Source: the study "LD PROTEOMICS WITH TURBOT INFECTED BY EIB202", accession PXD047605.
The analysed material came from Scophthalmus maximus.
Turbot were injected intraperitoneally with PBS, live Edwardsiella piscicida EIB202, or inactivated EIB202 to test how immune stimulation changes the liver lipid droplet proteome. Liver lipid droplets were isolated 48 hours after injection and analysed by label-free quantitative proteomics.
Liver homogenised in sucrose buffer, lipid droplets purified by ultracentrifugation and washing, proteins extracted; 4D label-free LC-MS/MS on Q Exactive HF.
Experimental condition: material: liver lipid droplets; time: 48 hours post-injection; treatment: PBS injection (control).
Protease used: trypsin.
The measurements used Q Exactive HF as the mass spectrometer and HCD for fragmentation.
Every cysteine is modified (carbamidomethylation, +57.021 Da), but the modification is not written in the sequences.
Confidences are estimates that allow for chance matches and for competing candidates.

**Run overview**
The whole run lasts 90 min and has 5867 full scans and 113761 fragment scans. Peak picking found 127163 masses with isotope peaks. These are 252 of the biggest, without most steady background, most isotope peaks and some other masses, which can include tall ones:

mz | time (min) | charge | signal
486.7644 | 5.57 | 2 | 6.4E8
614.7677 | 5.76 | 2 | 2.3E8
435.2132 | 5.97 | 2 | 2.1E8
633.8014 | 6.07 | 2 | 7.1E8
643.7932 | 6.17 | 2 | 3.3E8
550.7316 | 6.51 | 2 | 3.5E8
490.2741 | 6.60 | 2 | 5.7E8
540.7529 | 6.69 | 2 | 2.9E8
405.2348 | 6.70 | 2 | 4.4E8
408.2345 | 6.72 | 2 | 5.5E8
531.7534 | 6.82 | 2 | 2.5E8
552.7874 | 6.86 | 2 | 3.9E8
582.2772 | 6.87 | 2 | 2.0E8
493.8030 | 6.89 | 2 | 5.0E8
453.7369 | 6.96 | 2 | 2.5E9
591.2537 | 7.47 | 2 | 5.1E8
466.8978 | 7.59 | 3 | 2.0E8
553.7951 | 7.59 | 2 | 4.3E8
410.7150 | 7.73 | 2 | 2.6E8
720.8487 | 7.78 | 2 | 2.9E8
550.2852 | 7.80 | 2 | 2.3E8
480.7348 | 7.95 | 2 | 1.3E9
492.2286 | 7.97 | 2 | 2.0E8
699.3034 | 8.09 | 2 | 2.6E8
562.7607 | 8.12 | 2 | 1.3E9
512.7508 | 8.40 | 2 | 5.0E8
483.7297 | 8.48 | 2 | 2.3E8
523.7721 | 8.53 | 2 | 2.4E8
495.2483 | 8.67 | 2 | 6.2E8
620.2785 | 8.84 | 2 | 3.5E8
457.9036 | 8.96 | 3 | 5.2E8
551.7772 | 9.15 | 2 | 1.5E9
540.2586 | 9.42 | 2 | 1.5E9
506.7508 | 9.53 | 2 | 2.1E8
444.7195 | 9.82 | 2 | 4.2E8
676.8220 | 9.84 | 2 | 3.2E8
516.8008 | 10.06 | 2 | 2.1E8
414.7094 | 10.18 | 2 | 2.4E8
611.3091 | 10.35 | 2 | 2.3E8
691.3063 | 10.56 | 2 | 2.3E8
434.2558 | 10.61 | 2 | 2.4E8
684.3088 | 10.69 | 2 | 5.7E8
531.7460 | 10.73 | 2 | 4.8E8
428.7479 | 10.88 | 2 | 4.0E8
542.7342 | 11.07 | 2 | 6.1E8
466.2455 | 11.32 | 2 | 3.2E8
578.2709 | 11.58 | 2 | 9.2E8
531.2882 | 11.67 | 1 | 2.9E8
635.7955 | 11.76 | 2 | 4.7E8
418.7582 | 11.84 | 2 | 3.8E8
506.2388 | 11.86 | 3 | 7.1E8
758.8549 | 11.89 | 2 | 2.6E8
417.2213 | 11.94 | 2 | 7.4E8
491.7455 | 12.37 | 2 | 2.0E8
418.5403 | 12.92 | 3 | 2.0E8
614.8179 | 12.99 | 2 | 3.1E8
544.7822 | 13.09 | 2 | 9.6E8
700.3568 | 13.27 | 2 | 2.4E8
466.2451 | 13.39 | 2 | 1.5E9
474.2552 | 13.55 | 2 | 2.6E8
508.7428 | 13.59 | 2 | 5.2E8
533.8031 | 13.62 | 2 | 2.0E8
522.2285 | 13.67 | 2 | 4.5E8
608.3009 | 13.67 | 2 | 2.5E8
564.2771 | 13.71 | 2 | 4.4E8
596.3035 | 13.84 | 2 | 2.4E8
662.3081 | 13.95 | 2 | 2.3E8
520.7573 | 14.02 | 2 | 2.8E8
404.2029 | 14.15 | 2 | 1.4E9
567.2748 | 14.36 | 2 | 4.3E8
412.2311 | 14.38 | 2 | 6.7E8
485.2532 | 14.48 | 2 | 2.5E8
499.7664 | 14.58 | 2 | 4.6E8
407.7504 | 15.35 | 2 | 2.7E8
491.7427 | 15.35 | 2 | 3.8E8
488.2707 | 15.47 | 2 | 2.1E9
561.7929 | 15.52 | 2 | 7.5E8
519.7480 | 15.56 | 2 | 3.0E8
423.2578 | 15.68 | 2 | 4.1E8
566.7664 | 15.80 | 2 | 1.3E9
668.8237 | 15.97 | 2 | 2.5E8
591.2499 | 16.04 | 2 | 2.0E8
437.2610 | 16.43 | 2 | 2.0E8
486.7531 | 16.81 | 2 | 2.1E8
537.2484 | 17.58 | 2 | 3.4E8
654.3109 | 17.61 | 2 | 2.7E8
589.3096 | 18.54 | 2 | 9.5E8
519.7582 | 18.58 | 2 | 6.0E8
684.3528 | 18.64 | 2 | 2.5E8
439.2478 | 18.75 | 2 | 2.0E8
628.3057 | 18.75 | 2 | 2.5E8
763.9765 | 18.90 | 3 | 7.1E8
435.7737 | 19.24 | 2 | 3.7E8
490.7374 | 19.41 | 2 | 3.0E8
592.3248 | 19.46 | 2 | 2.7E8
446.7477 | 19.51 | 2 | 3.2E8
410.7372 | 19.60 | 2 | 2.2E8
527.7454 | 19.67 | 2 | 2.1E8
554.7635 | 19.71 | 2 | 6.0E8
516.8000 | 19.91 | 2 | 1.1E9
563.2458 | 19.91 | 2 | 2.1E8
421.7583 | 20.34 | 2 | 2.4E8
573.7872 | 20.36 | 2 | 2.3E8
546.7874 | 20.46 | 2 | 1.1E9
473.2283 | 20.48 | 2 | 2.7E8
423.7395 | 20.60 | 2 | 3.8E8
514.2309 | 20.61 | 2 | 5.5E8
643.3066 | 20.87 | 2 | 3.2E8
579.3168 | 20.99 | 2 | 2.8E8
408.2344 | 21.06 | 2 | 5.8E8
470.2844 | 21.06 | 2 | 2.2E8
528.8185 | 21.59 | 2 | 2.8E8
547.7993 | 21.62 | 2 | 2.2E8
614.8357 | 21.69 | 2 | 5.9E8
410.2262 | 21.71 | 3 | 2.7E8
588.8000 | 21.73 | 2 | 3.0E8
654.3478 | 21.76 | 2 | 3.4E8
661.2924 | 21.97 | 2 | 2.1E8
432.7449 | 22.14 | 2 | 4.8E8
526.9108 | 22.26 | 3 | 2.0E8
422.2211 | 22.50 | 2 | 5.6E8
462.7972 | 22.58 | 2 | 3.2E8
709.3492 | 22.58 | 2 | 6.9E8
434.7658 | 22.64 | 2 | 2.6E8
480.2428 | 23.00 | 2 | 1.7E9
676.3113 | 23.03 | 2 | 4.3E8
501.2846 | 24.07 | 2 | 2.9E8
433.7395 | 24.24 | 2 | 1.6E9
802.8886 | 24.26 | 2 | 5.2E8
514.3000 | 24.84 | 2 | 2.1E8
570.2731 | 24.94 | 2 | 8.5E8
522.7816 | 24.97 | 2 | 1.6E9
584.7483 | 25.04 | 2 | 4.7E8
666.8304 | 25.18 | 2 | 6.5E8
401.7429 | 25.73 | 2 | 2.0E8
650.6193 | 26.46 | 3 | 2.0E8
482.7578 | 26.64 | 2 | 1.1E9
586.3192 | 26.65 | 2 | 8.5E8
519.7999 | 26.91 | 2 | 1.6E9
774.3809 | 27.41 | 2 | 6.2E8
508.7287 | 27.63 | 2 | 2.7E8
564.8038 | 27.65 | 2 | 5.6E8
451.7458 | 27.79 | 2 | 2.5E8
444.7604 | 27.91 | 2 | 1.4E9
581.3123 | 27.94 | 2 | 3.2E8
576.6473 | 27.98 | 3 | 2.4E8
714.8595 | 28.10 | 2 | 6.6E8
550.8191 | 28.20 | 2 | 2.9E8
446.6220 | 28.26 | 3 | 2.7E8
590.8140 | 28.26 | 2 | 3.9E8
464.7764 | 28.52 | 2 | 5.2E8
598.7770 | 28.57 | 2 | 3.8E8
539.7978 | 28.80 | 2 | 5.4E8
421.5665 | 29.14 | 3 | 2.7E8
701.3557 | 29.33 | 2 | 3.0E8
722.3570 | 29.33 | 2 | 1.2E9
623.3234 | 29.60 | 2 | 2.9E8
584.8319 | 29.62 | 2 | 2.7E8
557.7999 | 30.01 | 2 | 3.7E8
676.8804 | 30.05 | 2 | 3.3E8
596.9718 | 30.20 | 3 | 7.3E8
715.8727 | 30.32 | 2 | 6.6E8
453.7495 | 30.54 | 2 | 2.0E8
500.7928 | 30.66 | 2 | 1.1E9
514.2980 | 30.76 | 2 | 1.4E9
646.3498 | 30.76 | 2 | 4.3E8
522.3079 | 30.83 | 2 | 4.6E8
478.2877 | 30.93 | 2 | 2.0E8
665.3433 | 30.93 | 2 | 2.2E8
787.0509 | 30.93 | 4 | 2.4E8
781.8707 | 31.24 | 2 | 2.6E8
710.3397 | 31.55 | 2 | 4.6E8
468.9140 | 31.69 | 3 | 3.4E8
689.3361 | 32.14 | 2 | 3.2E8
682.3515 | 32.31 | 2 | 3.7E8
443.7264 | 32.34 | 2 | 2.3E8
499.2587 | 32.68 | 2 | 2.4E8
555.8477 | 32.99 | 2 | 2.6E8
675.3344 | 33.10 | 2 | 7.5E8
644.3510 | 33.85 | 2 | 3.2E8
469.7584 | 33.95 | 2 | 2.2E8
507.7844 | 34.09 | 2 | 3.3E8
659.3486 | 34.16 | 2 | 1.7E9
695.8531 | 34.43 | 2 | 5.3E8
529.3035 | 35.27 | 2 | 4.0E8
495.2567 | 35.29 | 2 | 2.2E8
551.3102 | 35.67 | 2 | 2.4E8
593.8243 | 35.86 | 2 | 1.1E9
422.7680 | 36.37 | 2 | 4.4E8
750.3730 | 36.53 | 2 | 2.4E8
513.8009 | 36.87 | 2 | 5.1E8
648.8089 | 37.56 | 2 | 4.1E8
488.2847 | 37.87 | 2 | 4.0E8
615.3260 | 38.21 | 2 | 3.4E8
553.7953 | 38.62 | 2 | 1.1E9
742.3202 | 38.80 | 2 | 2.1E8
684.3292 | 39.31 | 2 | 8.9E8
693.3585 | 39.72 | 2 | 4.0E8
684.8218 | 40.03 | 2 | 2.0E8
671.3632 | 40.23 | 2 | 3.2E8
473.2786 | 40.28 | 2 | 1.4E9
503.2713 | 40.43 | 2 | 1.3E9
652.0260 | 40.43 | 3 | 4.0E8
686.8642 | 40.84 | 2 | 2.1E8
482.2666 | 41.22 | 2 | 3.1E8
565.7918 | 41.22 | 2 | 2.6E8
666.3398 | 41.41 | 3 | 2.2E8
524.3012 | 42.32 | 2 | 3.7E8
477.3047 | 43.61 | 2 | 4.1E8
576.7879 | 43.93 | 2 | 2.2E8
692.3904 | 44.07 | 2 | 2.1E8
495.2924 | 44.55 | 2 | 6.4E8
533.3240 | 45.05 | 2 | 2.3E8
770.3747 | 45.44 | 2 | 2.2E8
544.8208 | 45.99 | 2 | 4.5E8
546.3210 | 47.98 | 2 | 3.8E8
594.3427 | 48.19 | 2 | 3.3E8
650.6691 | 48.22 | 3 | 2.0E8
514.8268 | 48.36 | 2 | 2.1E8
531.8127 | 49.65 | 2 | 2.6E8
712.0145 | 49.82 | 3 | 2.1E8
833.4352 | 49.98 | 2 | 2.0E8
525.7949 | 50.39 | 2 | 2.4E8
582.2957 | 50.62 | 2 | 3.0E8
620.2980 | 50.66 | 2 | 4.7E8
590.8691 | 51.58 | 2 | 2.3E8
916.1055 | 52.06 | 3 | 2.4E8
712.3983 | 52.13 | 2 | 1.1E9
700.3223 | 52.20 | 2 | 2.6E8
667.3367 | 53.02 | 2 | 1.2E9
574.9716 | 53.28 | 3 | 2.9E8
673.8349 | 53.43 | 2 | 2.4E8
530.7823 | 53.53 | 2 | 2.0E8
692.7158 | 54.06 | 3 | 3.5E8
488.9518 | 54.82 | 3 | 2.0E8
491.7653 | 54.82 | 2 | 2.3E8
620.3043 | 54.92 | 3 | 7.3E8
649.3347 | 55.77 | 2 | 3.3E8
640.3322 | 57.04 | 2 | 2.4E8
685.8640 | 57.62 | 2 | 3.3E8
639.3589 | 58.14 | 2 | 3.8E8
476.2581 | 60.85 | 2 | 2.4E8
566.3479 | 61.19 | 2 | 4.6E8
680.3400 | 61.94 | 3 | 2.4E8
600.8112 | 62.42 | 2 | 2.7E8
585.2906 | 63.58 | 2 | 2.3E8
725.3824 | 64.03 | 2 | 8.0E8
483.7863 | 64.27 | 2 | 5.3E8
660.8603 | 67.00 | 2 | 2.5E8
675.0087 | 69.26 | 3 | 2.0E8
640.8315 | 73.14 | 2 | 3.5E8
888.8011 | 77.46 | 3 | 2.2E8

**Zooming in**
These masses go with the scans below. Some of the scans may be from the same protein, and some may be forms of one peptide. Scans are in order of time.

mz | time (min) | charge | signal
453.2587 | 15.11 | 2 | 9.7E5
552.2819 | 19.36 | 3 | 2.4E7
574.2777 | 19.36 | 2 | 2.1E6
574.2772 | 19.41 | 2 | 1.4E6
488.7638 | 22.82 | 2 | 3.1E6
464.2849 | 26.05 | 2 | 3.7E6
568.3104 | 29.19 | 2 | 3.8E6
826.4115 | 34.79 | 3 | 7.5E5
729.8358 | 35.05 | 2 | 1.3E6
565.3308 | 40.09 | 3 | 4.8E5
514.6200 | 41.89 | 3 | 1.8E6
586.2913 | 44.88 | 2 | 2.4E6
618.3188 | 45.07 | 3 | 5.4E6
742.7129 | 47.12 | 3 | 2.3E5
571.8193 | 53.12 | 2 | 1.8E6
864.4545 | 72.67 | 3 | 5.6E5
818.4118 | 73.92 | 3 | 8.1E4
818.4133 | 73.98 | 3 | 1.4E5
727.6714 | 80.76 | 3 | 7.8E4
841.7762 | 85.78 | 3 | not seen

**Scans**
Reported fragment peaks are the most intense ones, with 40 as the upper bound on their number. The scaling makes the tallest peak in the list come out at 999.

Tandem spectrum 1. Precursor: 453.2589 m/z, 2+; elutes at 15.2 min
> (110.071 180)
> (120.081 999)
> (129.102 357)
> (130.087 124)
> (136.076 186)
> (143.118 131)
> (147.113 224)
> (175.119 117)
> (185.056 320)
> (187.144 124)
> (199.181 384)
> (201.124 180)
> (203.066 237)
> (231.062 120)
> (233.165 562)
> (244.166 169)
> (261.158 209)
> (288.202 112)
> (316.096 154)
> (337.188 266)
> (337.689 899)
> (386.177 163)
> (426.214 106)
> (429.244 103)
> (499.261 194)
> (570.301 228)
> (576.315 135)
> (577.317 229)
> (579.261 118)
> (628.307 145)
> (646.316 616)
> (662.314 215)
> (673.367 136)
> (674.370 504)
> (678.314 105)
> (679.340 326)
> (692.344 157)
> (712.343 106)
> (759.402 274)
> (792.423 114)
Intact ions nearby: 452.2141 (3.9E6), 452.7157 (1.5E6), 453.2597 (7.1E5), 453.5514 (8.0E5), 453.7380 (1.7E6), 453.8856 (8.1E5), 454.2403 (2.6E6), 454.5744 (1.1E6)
Interpretation: LIQEFQK, 0.45; ILQEFQK, 0.45
These differ only by I and L, which have the same mass.
Protein: Putative integrin alpha-L-like (SMAX5B_002001, A0A2U9BQF2)
Fragment matches, taking the likeliest candidate:
120.081 Imm-F
129.102 y(1)-H2O
130.087 y(1)-NH3
147.113 y(1)
199.181 a(2)
662.314 y(5)-NH3
679.340 y(5)
759.402 b(6)
792.423 y(6)

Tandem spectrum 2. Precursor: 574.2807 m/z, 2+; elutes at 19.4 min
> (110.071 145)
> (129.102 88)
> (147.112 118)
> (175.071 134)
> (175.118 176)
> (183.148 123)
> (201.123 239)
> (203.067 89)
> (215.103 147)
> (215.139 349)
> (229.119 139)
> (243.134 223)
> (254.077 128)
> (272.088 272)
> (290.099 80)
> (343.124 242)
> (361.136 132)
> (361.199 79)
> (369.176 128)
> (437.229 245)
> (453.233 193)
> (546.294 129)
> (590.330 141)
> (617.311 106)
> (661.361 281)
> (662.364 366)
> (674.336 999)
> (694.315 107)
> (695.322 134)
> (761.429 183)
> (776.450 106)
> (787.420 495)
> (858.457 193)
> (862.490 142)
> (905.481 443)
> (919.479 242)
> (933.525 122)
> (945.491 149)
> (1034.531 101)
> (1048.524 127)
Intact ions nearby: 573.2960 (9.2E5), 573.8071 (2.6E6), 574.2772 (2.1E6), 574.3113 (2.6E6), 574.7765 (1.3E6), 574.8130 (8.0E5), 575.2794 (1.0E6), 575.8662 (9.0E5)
Interpretation: DSSALGQQWR, 0.99
Protein: Ribose-5-phosphate isomerase (rpia, A0A2U9CHP9)
Fragment matches:
175.071 a(2)
175.118 y(1)
203.067 b(2)
272.088 b(3)-H2O
290.099 b(3)
343.124 b(4)-H2O
361.136 b(4)
361.199 y(2)
617.311 y(4)
674.336 y(5)
787.420 y(6)
858.457 y(7)
945.491 y(8)

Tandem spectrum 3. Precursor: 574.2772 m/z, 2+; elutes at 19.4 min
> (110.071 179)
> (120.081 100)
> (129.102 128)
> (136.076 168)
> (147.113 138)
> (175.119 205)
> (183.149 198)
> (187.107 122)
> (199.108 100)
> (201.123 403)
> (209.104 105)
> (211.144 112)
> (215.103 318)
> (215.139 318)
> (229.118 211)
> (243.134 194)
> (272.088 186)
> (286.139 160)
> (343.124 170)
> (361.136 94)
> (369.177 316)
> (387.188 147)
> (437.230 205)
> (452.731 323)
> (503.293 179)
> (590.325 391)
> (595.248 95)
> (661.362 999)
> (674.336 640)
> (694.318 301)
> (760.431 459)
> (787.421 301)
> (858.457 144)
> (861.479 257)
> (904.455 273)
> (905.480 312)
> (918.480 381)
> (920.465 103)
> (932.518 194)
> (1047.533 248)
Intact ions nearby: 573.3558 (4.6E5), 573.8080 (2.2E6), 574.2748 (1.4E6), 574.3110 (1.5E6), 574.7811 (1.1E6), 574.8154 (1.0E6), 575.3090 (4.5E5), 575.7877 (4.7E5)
The same precursor as scan 2 and at about the same time. The peaks in common include scan 2's b(4), y(1), y(5), y(6) and y(7).
Interpretation: DSSALGQQWR, 0.90
Protein: Ribose-5-phosphate isomerase (rpia, A0A2U9CHP9)
Fragment matches:
175.119 y(1)
272.088 b(3)-H2O
343.124 b(4)-H2O
361.136 b(4)
674.336 y(5)
787.421 y(6)
858.457 y(7)
Apparently also in the isolation window: VDATVASGLASR, charge 2, m/z 573.81; its peaks: b(2) 215.103, b(3) 286.139, b(4) 387.188, y(5) 503.293, y(6) 590.325, y(7) 661.362, y(8) 760.431, y(9) 861.479, y(10) 932.518

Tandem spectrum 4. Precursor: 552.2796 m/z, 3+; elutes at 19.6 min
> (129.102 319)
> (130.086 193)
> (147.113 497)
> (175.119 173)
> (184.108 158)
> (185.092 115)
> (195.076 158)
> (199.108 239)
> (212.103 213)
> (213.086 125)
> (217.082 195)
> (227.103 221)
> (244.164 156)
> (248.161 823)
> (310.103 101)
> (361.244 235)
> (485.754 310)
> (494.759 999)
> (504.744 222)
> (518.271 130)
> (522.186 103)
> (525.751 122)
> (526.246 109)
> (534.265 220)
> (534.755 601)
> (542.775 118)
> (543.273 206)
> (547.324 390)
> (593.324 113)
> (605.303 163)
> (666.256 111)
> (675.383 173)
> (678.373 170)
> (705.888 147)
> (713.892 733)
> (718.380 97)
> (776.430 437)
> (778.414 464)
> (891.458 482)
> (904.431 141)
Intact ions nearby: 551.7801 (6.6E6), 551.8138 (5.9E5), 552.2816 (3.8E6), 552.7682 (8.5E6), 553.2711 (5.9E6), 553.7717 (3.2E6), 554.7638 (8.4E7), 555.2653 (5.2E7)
Interpretation: DENAANTEKPLDIPK, 0.60
Protein: phosphoinositide 5-phosphatase (SMAX5B_011832, A0A2U9AXA1), if the peptide is right
Fragment matches:
129.102 y(1)-H2O
130.086 y(1)-NH3
147.113 y(1)
217.082 a(2)
244.164 y(2)
705.888 y(13)(2+)
Apparently also in the isolation window: NPDTQWITK, charge 2, m/z 551.78; its peaks: b(2) 212.103, y(2) 248.161, y(3) 361.244, y(4) 547.324, y(5) 675.383, y(6) 776.430, y(7) 891.458

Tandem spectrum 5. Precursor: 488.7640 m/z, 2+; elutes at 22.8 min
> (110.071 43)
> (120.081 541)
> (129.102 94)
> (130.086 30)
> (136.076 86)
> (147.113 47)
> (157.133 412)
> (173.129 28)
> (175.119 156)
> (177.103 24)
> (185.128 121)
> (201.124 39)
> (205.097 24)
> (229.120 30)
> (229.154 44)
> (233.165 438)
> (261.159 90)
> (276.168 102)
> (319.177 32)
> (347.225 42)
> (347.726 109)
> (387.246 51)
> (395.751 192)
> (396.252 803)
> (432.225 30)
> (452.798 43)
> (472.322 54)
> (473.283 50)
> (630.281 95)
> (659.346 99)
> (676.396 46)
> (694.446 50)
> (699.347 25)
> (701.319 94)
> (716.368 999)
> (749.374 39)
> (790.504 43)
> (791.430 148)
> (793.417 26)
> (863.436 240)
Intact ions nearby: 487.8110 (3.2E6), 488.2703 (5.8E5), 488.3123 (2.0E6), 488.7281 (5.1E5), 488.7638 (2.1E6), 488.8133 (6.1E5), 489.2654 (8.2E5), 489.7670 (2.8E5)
Interpretation: LFGGEANLR, 0.99
Protein: Ribose-5-phosphate isomerase (rpia, A0A2U9CHP9)
Fragment matches:
120.081 Imm-F
175.119 y(1)
177.103 int(FG-CO)
205.097 int(FG)
233.165 a(2)
261.159 b(2)
432.225 y(8)(2+)
473.283 y(4)
659.346 y(6)
699.347 y(7)-NH3
716.368 y(7)
863.436 y(8)

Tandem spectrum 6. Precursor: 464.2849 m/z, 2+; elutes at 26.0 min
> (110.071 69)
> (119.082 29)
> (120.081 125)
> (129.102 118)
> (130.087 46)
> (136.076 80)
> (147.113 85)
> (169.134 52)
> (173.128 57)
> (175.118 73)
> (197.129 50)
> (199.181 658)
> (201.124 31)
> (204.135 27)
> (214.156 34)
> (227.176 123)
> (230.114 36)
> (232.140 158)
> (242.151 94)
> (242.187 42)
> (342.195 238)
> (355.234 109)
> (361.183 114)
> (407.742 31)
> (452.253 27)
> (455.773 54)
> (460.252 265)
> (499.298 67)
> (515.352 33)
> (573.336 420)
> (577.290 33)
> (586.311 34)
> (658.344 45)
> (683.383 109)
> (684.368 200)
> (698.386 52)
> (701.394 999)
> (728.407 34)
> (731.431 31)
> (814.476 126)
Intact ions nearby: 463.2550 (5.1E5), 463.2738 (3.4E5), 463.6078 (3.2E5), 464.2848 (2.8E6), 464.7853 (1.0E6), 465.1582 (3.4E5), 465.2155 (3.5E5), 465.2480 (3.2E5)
Interpretation: IIQLVEGR, 0.99
Protein: 3'(2'),5'-bisphosphate nucleotidase 1 (F2P81_024364, A0A6A4RZC0)
Fragment matches:
175.118 y(1)
199.181 a(2)
214.156 int(IQ-CO)
227.176 b(2)
232.140 y(2)
242.151 int(IQ)
342.195 y(6)-H2O(2+)
355.234 b(3)
361.183 y(3)
407.742 y(7)(2+)
455.773 precursor-NH3(2+)
460.252 y(4)
573.336 y(5)
683.383 y(6)-H2O
684.368 y(6)-NH3
701.394 y(6)
814.476 y(7)

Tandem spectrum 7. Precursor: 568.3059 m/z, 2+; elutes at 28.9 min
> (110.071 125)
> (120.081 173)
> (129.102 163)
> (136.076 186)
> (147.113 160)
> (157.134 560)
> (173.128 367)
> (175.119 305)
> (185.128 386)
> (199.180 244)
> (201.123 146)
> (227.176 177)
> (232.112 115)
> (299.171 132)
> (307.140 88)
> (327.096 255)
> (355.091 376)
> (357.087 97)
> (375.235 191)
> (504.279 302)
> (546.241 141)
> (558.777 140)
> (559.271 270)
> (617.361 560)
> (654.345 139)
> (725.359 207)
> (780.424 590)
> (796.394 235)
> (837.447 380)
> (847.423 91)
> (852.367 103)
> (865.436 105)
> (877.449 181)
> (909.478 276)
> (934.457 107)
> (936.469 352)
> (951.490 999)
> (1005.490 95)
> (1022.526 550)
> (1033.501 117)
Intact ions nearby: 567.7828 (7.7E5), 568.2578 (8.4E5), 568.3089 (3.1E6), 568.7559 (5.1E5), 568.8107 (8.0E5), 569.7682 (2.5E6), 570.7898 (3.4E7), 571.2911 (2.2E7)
Interpretation: LANGASYRQR, 0.55
Protein: protein-lysine 6-oxidase (F2P81_010570, A0A6A4SR75), if the peptide is right
Fragment matches:
136.076 Imm-Y
157.134 a(2)
175.119 y(1)
185.128 b(2)
299.171 b(3)
780.424 y(6)
837.447 y(7)
934.457 y(8)-NH3
951.490 y(8)
1005.490 y(9)-NH3
1022.526 y(9)

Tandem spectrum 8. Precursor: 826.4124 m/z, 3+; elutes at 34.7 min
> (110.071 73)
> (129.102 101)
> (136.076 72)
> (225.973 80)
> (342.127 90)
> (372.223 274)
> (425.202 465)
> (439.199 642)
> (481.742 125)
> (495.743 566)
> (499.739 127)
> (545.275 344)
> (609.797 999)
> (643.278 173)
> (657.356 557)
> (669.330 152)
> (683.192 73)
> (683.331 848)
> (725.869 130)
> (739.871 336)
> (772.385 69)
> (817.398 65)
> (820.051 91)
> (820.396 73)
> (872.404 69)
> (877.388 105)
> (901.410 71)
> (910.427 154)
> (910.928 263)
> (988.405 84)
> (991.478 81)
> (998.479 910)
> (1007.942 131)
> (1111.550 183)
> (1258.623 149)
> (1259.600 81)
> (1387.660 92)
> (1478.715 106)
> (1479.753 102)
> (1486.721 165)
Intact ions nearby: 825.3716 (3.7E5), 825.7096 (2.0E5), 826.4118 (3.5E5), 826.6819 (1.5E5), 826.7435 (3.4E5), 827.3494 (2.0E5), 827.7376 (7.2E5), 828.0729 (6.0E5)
Interpretation: RNEENPHIVEFLPEDPSTPQK with an M+1 precursor, 0.99
Protein: Putative cullin-9 (SMAX5B_021171, A0A2U9CDS5)
Fragment matches:
110.071 Imm-H
129.102 y(1)-H2O
342.127 int(PED)
372.223 y(3)
439.199 b(7)(2+)
495.743 b(8)(2+)
499.739 y(9)(2+)
545.275 b(9)(2+)
609.797 b(10)(2+)
643.278 b(5)
657.356 y(6)
683.331 b(11)(2+)
739.871 b(12)(2+)
772.385 y(7)
820.396 precursor-NH3(3+)
877.388 b(7)
901.410 y(8)
910.427 b(15)(2+)
910.928 b(15)(2+) isotope
998.479 y(9)
1111.550 y(10)
1258.623 y(11)
1387.660 y(12)
1478.715 b(12)
1486.721 y(13)

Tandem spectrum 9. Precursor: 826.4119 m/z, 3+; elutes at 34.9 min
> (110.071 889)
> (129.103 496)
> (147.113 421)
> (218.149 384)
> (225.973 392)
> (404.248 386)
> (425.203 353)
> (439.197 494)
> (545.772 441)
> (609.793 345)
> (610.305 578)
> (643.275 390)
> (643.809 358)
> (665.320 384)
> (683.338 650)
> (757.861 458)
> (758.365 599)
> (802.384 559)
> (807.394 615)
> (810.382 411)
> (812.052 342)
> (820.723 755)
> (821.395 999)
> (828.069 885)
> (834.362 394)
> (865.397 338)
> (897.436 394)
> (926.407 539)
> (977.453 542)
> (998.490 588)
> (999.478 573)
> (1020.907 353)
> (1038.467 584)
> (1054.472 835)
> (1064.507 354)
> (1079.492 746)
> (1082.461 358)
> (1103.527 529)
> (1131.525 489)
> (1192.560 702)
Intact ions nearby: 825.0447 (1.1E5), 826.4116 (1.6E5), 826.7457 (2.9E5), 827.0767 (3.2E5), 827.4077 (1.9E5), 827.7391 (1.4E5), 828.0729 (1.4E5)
Interpretation: RNEENPHIVEFLPEDPSTPQK with an M+1 precursor, 0.65
Protein: Putative cullin-9 (SMAX5B_021171, A0A2U9CDS5), if the peptide is right
Fragment matches:
110.071 Imm-H
129.103 y(1)-H2O
147.113 y(1)
439.197 b(7)(2+)
609.793 b(10)(2+)
643.275 b(5)
683.338 b(11)(2+)
998.490 y(9)
1103.527 y(19)(2+)

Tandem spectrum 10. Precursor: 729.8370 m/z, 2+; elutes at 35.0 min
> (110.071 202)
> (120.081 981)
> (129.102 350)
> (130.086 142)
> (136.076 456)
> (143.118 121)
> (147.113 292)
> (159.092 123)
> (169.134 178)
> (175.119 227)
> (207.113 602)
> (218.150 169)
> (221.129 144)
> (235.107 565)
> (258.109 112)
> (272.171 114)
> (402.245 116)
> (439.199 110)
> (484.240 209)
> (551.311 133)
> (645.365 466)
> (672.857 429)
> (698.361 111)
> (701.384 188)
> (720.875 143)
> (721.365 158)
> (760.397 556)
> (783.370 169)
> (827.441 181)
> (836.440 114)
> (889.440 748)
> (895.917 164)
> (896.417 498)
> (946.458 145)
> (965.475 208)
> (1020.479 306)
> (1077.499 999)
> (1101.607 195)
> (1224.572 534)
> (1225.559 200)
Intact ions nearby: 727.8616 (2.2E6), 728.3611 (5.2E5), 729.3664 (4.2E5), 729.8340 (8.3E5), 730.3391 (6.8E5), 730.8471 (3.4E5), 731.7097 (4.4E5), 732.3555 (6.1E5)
Interpretation: AYFGMEDGSVQVR, 0.99
Protein: Ribose-5-phosphate isomerase (rpia, A0A2U9CHP9)
Fragment matches:
120.081 Imm-F
136.076 Imm-Y
175.119 y(1)
207.113 a(2)
235.107 b(2)
402.245 y(3)
439.199 b(4)
645.365 y(6)
760.397 y(7)
889.440 y(8)
1020.479 y(9)
1077.499 y(10)
1224.572 y(11)

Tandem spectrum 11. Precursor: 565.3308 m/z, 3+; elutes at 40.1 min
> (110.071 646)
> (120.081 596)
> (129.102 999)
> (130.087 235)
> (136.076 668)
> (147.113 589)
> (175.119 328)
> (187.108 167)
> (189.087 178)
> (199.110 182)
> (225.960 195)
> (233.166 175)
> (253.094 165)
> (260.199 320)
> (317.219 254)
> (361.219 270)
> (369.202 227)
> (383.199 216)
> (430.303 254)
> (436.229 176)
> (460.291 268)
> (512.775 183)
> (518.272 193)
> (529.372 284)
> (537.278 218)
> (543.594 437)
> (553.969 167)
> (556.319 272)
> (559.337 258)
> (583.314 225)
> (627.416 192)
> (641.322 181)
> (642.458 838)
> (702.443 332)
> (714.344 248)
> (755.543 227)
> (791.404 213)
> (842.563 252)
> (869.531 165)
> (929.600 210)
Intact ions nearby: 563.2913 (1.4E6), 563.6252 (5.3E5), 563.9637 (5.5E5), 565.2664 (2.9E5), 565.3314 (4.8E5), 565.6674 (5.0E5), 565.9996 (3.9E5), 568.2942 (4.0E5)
Interpretation: TSDHKPVSSLLVIGIK, 0.99
Protein: phosphoinositide 5-phosphatase (SMAX5B_011832, A0A2U9AXA1)
Fragment matches:
110.071 Imm-H
129.102 y(1)-H2O
130.087 y(1)-NH3
147.113 y(1)
187.108 int(VS)
189.087 b(2)
253.094 int(DH)
260.199 y(2)
317.219 y(3)
383.199 b(7)(2+)
430.303 y(4)
529.372 y(5)
559.337 precursor-H2O(3+)
583.314 b(11)(2+)
627.416 y(12)(2+)
642.458 y(6)
755.543 y(7)
842.563 y(8)
929.600 y(9)

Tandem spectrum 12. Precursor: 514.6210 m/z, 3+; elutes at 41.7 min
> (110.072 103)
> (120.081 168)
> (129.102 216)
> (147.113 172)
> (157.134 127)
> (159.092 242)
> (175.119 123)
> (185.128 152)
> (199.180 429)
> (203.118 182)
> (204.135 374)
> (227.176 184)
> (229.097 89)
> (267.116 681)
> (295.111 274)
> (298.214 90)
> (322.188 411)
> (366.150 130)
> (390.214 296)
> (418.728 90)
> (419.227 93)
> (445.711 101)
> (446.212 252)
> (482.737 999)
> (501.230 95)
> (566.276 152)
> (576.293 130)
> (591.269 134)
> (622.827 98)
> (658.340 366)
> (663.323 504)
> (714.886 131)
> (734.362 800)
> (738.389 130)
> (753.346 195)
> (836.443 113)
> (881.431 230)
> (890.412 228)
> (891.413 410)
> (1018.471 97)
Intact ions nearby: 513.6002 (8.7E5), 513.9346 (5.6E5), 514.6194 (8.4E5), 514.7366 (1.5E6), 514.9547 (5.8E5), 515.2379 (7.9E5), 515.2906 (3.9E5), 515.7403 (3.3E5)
Interpretation: LLAILQHSTQDFR, 0.99
Protein: Putative cullin-9 (SMAX5B_021171, A0A2U9CDS5)
Fragment matches:
110.072 Imm-H
120.081 Imm-F
175.119 y(1)
199.180 a(2)
227.176 b(2)
298.214 b(3)
322.188 y(2)
445.711 y(7)(2+)
501.230 y(8)-NH3(2+)
566.276 y(9)(2+)
622.827 y(10)(2+)
658.340 y(11)(2+)
714.886 y(12)(2+)
753.346 y(6)
890.412 y(7)
1018.471 y(8)
Apparently also in the isolation window: M(+15.99)FASWWGK, charge 2, m/z 514.74; its peaks: y(1) 147.113, y(2) 204.135, b(2) 295.111, b(3) 366.150, y(3) 390.214, y(4) 576.293, y(5) 663.323, y(6) 734.362, y(7) 881.431

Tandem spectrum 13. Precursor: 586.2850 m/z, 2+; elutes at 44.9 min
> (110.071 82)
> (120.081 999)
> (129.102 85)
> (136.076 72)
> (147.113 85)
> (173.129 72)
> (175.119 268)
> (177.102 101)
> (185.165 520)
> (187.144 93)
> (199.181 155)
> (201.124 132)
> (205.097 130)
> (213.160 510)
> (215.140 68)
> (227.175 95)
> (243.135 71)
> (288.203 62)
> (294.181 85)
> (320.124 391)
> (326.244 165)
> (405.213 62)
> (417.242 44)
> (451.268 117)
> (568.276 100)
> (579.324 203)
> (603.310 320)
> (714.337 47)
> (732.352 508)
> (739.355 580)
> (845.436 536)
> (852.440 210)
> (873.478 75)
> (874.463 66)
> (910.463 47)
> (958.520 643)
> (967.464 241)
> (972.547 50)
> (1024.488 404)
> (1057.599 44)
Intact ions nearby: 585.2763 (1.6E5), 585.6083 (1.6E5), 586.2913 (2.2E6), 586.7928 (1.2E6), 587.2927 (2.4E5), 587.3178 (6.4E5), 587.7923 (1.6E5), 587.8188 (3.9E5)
Interpretation: FGDLCQYLR, 0.99
Protein: Putative alpha-1-acid glycoprotein 1-like (SMAX5B_007447, A0A2U9BPI7)
Fragment matches:
120.081 Imm-F
136.076 Imm-Y
175.119 y(1)
177.102 a(2)
205.097 b(2)
288.203 y(2)
320.124 b(3)
405.213 int(QYL)
451.268 y(3)
579.324 y(4)
739.355 y(5)
852.440 y(6)
967.464 y(7)
1024.488 y(8)
Apparently also in the isolation window: LVILEGELER, charge 2, m/z 585.84; its peaks: b(2) 213.160, b(3) 326.244, y(3) 417.242, y(5) 603.310, y(6) 732.352, y(7) 845.436, y(8) 958.520

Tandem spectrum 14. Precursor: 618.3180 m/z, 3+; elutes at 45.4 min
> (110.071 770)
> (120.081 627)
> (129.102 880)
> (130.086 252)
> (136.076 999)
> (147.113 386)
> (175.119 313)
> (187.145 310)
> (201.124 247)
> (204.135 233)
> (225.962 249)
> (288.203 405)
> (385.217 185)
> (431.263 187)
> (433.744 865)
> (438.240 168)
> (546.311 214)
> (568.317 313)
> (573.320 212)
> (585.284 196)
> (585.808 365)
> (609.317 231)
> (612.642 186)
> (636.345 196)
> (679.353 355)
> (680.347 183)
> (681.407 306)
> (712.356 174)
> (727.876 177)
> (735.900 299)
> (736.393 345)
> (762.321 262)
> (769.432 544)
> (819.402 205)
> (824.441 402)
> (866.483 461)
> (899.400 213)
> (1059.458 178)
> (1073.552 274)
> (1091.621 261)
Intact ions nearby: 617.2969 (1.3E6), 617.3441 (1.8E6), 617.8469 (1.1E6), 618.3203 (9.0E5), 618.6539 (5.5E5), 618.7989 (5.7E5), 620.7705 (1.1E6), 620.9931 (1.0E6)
Interpretation: KWDTCAPEAILHAVGGK, 0.90
Protein: 3'(2'),5'-bisphosphate nucleotidase 1 (F2P81_024364, A0A6A4RZC0)
Fragment matches:
110.071 Imm-H
129.102 y(1)-H2O
130.086 y(1)-NH3
147.113 y(1)
204.135 y(2)
431.263 y(5)
546.311 y(11)(2+)
568.317 y(6)
573.320 y(12)-NH3(2+)
612.642 precursor-NH3(3+)
681.407 y(7)
762.321 b(6)
1059.458 b(9)
1091.621 y(11)

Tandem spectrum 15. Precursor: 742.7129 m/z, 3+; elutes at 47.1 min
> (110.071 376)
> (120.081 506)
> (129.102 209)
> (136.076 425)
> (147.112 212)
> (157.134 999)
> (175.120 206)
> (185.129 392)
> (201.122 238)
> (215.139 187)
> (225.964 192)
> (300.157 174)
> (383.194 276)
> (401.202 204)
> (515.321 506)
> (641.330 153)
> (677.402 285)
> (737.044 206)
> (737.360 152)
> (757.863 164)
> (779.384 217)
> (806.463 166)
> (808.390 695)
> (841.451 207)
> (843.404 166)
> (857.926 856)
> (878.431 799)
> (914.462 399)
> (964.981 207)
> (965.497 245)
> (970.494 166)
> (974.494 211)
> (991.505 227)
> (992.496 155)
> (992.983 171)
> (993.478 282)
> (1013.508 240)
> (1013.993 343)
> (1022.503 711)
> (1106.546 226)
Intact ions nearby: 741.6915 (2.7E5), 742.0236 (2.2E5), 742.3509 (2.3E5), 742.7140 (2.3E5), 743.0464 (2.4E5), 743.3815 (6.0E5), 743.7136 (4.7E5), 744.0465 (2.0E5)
Interpretation: no confident match

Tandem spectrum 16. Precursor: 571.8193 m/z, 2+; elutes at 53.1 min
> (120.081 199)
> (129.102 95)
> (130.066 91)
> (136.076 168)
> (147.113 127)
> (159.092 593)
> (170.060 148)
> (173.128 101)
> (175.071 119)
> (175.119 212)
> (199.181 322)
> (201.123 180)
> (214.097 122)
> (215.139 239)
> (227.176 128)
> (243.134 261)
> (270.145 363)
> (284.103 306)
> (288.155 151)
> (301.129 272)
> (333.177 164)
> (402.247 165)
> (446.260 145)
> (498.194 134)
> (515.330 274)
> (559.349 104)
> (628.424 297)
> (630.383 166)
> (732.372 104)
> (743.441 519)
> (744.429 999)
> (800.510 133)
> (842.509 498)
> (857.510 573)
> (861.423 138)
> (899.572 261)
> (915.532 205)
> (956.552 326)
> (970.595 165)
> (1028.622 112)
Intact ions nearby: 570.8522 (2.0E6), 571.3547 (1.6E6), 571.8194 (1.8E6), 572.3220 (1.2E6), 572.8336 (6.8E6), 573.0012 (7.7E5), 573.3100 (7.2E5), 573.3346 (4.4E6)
Interpretation: WNVDLLVQR, 0.99
Protein: Putative cullin-9 (SMAX5B_021171, A0A2U9CDS5)
Fragment matches:
159.092 Imm-W
175.119 y(1)
284.103 b(2)-NH3
301.129 b(2)
402.247 y(3)
498.194 b(4)-NH3
515.330 y(4)
743.441 y(6)
842.509 y(7)
956.552 y(8)

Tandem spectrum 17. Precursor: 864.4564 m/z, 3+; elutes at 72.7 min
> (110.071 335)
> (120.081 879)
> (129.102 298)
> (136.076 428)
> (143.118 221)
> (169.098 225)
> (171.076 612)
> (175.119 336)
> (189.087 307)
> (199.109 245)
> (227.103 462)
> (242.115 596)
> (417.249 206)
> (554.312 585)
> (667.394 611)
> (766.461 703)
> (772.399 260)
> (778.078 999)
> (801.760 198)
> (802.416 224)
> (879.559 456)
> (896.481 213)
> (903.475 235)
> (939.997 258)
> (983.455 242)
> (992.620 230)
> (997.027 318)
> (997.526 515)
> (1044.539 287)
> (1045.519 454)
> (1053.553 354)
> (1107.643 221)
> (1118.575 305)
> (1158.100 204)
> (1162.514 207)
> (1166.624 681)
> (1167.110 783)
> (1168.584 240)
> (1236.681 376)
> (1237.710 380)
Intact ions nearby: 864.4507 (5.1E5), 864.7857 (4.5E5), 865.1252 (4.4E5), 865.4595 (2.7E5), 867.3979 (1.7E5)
Interpretation: STAPELNSGEQQIEDILVLHLER, 0.90
Protein: phosphoinositide 5-phosphatase (SMAX5B_011832, A0A2U9AXA1)
Fragment matches:
110.071 Imm-H
169.098 int(AP)
171.076 b(2)-H2O
175.119 y(1)
189.087 b(2)
199.109 int(PE-CO)
227.103 int(PE)
242.115 b(3)-H2O
417.249 y(3)
554.312 y(4)
667.394 y(5)
766.461 y(6)
778.078 y(20)(3+)
801.760 y(21)(3+)
896.481 y(15)(2+)
939.997 y(16)(2+)
992.620 y(8)
997.027 y(17)(2+)
997.526 y(17)(2+) isotope
1044.539 y(18)-H2O(2+)
1053.553 y(18)(2+)
1107.643 y(9)
1158.100 y(20)-NH3(2+)
1166.624 y(20)(2+)
1236.681 y(10)

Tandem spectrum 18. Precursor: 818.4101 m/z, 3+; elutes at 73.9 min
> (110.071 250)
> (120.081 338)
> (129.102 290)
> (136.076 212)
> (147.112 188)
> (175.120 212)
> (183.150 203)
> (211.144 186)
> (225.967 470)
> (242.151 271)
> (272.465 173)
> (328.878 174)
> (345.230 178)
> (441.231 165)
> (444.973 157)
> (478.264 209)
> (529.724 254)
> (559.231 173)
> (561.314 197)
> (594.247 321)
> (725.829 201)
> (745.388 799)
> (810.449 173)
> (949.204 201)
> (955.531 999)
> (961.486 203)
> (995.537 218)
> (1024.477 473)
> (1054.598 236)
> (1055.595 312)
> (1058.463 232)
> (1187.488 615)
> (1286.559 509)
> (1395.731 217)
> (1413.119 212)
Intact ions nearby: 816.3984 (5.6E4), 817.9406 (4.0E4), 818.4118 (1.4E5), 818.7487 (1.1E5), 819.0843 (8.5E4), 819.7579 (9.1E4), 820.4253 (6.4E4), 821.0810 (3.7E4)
Interpretation: TFHEEEGLDEVIVPLPSWDLK, 0.90
Protein: CW-type domain-containing protein (morc2, A0A8D3AJ94)
Fragment matches:
110.071 Imm-H
120.081 Imm-F
129.102 y(1)-H2O
147.112 y(1)
183.150 int(PL-CO)
211.144 int(PL)
478.264 y(8)(2+)
529.724 b(9)(2+)
561.314 y(4)
594.247 b(10)(2+)
745.388 y(6)
955.531 y(8)
961.486 y(17)-NH3(2+)
1054.598 y(9)
1055.595 y(9) isotope
1058.463 b(9)
1187.488 b(10)
1286.559 b(11)

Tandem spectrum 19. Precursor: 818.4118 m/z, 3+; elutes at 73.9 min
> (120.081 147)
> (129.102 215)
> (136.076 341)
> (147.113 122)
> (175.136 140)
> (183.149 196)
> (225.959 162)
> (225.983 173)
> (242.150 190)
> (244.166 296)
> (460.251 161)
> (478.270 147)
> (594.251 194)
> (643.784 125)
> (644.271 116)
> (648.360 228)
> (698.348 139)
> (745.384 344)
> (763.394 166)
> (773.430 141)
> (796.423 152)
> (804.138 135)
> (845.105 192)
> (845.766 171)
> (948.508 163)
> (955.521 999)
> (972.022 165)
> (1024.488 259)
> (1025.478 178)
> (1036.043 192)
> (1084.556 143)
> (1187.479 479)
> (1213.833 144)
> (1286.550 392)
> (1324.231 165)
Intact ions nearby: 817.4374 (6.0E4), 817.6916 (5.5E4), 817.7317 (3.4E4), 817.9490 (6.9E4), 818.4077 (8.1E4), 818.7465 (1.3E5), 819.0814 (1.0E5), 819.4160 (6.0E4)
Same precursor as scan 18 and at about the same time. The peaks in common include that scan's b(10), b(10)(2+), b(11), y(1), y(6), y(8) and y(8)(2+).
Interpretation: TFHEEEGLDEVIVPLPSWDLK, 0.90
Protein: CW-type domain-containing protein (morc2, A0A8D3AJ94)
Fragment matches:
120.081 Imm-F
129.102 y(1)-H2O
147.113 y(1)
478.270 y(8)(2+)
594.251 b(10)(2+)
643.784 b(11)(2+)
644.271 b(5)
745.384 y(6)
955.521 y(8)
1187.479 b(10)
1286.550 b(11)

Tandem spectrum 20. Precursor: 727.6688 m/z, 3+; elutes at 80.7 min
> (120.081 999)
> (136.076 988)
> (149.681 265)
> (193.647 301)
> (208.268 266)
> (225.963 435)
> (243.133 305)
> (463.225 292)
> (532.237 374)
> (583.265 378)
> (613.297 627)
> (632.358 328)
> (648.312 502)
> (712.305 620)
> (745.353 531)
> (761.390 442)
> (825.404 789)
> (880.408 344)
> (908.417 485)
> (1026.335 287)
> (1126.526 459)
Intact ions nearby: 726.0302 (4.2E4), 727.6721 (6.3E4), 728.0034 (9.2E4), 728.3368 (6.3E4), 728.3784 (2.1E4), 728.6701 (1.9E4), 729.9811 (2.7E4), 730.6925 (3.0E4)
Interpretation: unidentified

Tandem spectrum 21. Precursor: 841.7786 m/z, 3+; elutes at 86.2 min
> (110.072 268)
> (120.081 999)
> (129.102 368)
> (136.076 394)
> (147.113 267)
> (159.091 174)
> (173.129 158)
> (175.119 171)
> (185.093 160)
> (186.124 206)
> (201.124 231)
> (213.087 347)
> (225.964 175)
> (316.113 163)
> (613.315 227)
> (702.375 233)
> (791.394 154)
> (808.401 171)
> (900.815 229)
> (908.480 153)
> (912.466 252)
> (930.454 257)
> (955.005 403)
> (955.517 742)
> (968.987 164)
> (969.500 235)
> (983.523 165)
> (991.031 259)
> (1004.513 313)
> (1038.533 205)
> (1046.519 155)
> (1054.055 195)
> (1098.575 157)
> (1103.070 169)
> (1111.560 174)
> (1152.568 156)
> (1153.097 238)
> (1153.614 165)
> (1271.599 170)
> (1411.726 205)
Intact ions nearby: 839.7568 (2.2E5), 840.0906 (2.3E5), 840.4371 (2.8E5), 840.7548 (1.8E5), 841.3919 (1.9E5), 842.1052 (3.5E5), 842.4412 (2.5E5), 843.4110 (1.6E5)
Interpretation: no confident match

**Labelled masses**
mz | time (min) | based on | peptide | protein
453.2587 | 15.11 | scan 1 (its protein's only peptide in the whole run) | LIQEFQK (I or L uncertain) | Putative integrin alpha-L-like (A0A2U9BQF2) (rests on one peptide)
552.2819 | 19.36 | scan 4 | DENAANTEKPLDIPK (uncertain) | phosphoinositide 5-phosphatase (A0A2U9AXA1), if the peptide is right
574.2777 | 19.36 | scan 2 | DSSALGQQWR | rpia
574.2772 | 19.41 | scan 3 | DSSALGQQWR | rpia
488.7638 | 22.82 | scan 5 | LFGGEANLR | rpia
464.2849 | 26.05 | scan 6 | IIQLVEGR | 3'(2'),5'-bisphosphate nucleotidase 1 (A0A6A4RZC0)
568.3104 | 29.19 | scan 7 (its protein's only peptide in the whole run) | LANGASYRQR (uncertain) | protein-lysine 6-oxidase (A0A6A4SR75), if the peptide is right (rests on one peptide)
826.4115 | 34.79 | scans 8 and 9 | RNEENPHIVEFLPEDPSTPQK with an M+1 precursor | Putative cullin-9 (A0A2U9CDS5)
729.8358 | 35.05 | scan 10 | AYFGMEDGSVQVR | rpia
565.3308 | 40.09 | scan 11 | TSDHKPVSSLLVIGIK | phosphoinositide 5-phosphatase (A0A2U9AXA1)
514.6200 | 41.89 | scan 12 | LLAILQHSTQDFR | Putative cullin-9 (A0A2U9CDS5)
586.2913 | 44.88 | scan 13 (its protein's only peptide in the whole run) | FGDLCQYLR | Putative alpha-1-acid glycoprotein 1-like (A0A2U9BPI7) (rests on one peptide)
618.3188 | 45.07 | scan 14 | KWDTCAPEAILHAVGGK | 3'(2'),5'-bisphosphate nucleotidase 1 (A0A6A4RZC0)
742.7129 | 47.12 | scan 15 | unlabelled | -
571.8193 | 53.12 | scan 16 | WNVDLLVQR | Putative cullin-9 (A0A2U9CDS5)
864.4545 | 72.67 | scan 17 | STAPELNSGEQQIEDILVLHLER | phosphoinositide 5-phosphatase (A0A2U9AXA1)
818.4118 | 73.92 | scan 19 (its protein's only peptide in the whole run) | TFHEEEGLDEVIVPLPSWDLK | morc2 (rests on one peptide)
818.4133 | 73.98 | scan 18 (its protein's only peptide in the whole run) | TFHEEEGLDEVIVPLPSWDLK | morc2 (rests on one peptide)
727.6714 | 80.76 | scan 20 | unlabelled | -
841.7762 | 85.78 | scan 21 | unlabelled | -

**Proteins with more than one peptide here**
- Scans 2, 3, 5 and 10: 3 peptides of Ribose-5-phosphate isomerase (rpia, A0A2U9CHP9). These scans cover residues 190-199, 221-229 and 283-295 of its 300 residues.
- Scans 6 and 14: 2 peptides of 3'(2'),5'-bisphosphate nucleotidase 1 (F2P81_024364, A0A6A4RZC0). These scans cover residues 344-351 and 364-380 of its 428 residues.
- Scans 8, 12 and 16: 3 peptides of Putative cullin-9 (SMAX5B_021171, A0A2U9CDS5). These scans cover residues 1955-1975, 2053-2061 and 2438-2450 of its 2538 residues. Scan 9 may belong here too.
- Scans 11 and 17: 2 peptides of phosphoinositide 5-phosphatase (SMAX5B_011832, A0A2U9AXA1). These scans cover residues 1094-1109 and 1214-1236 of its 1458 residues. Scan 4 may belong here too.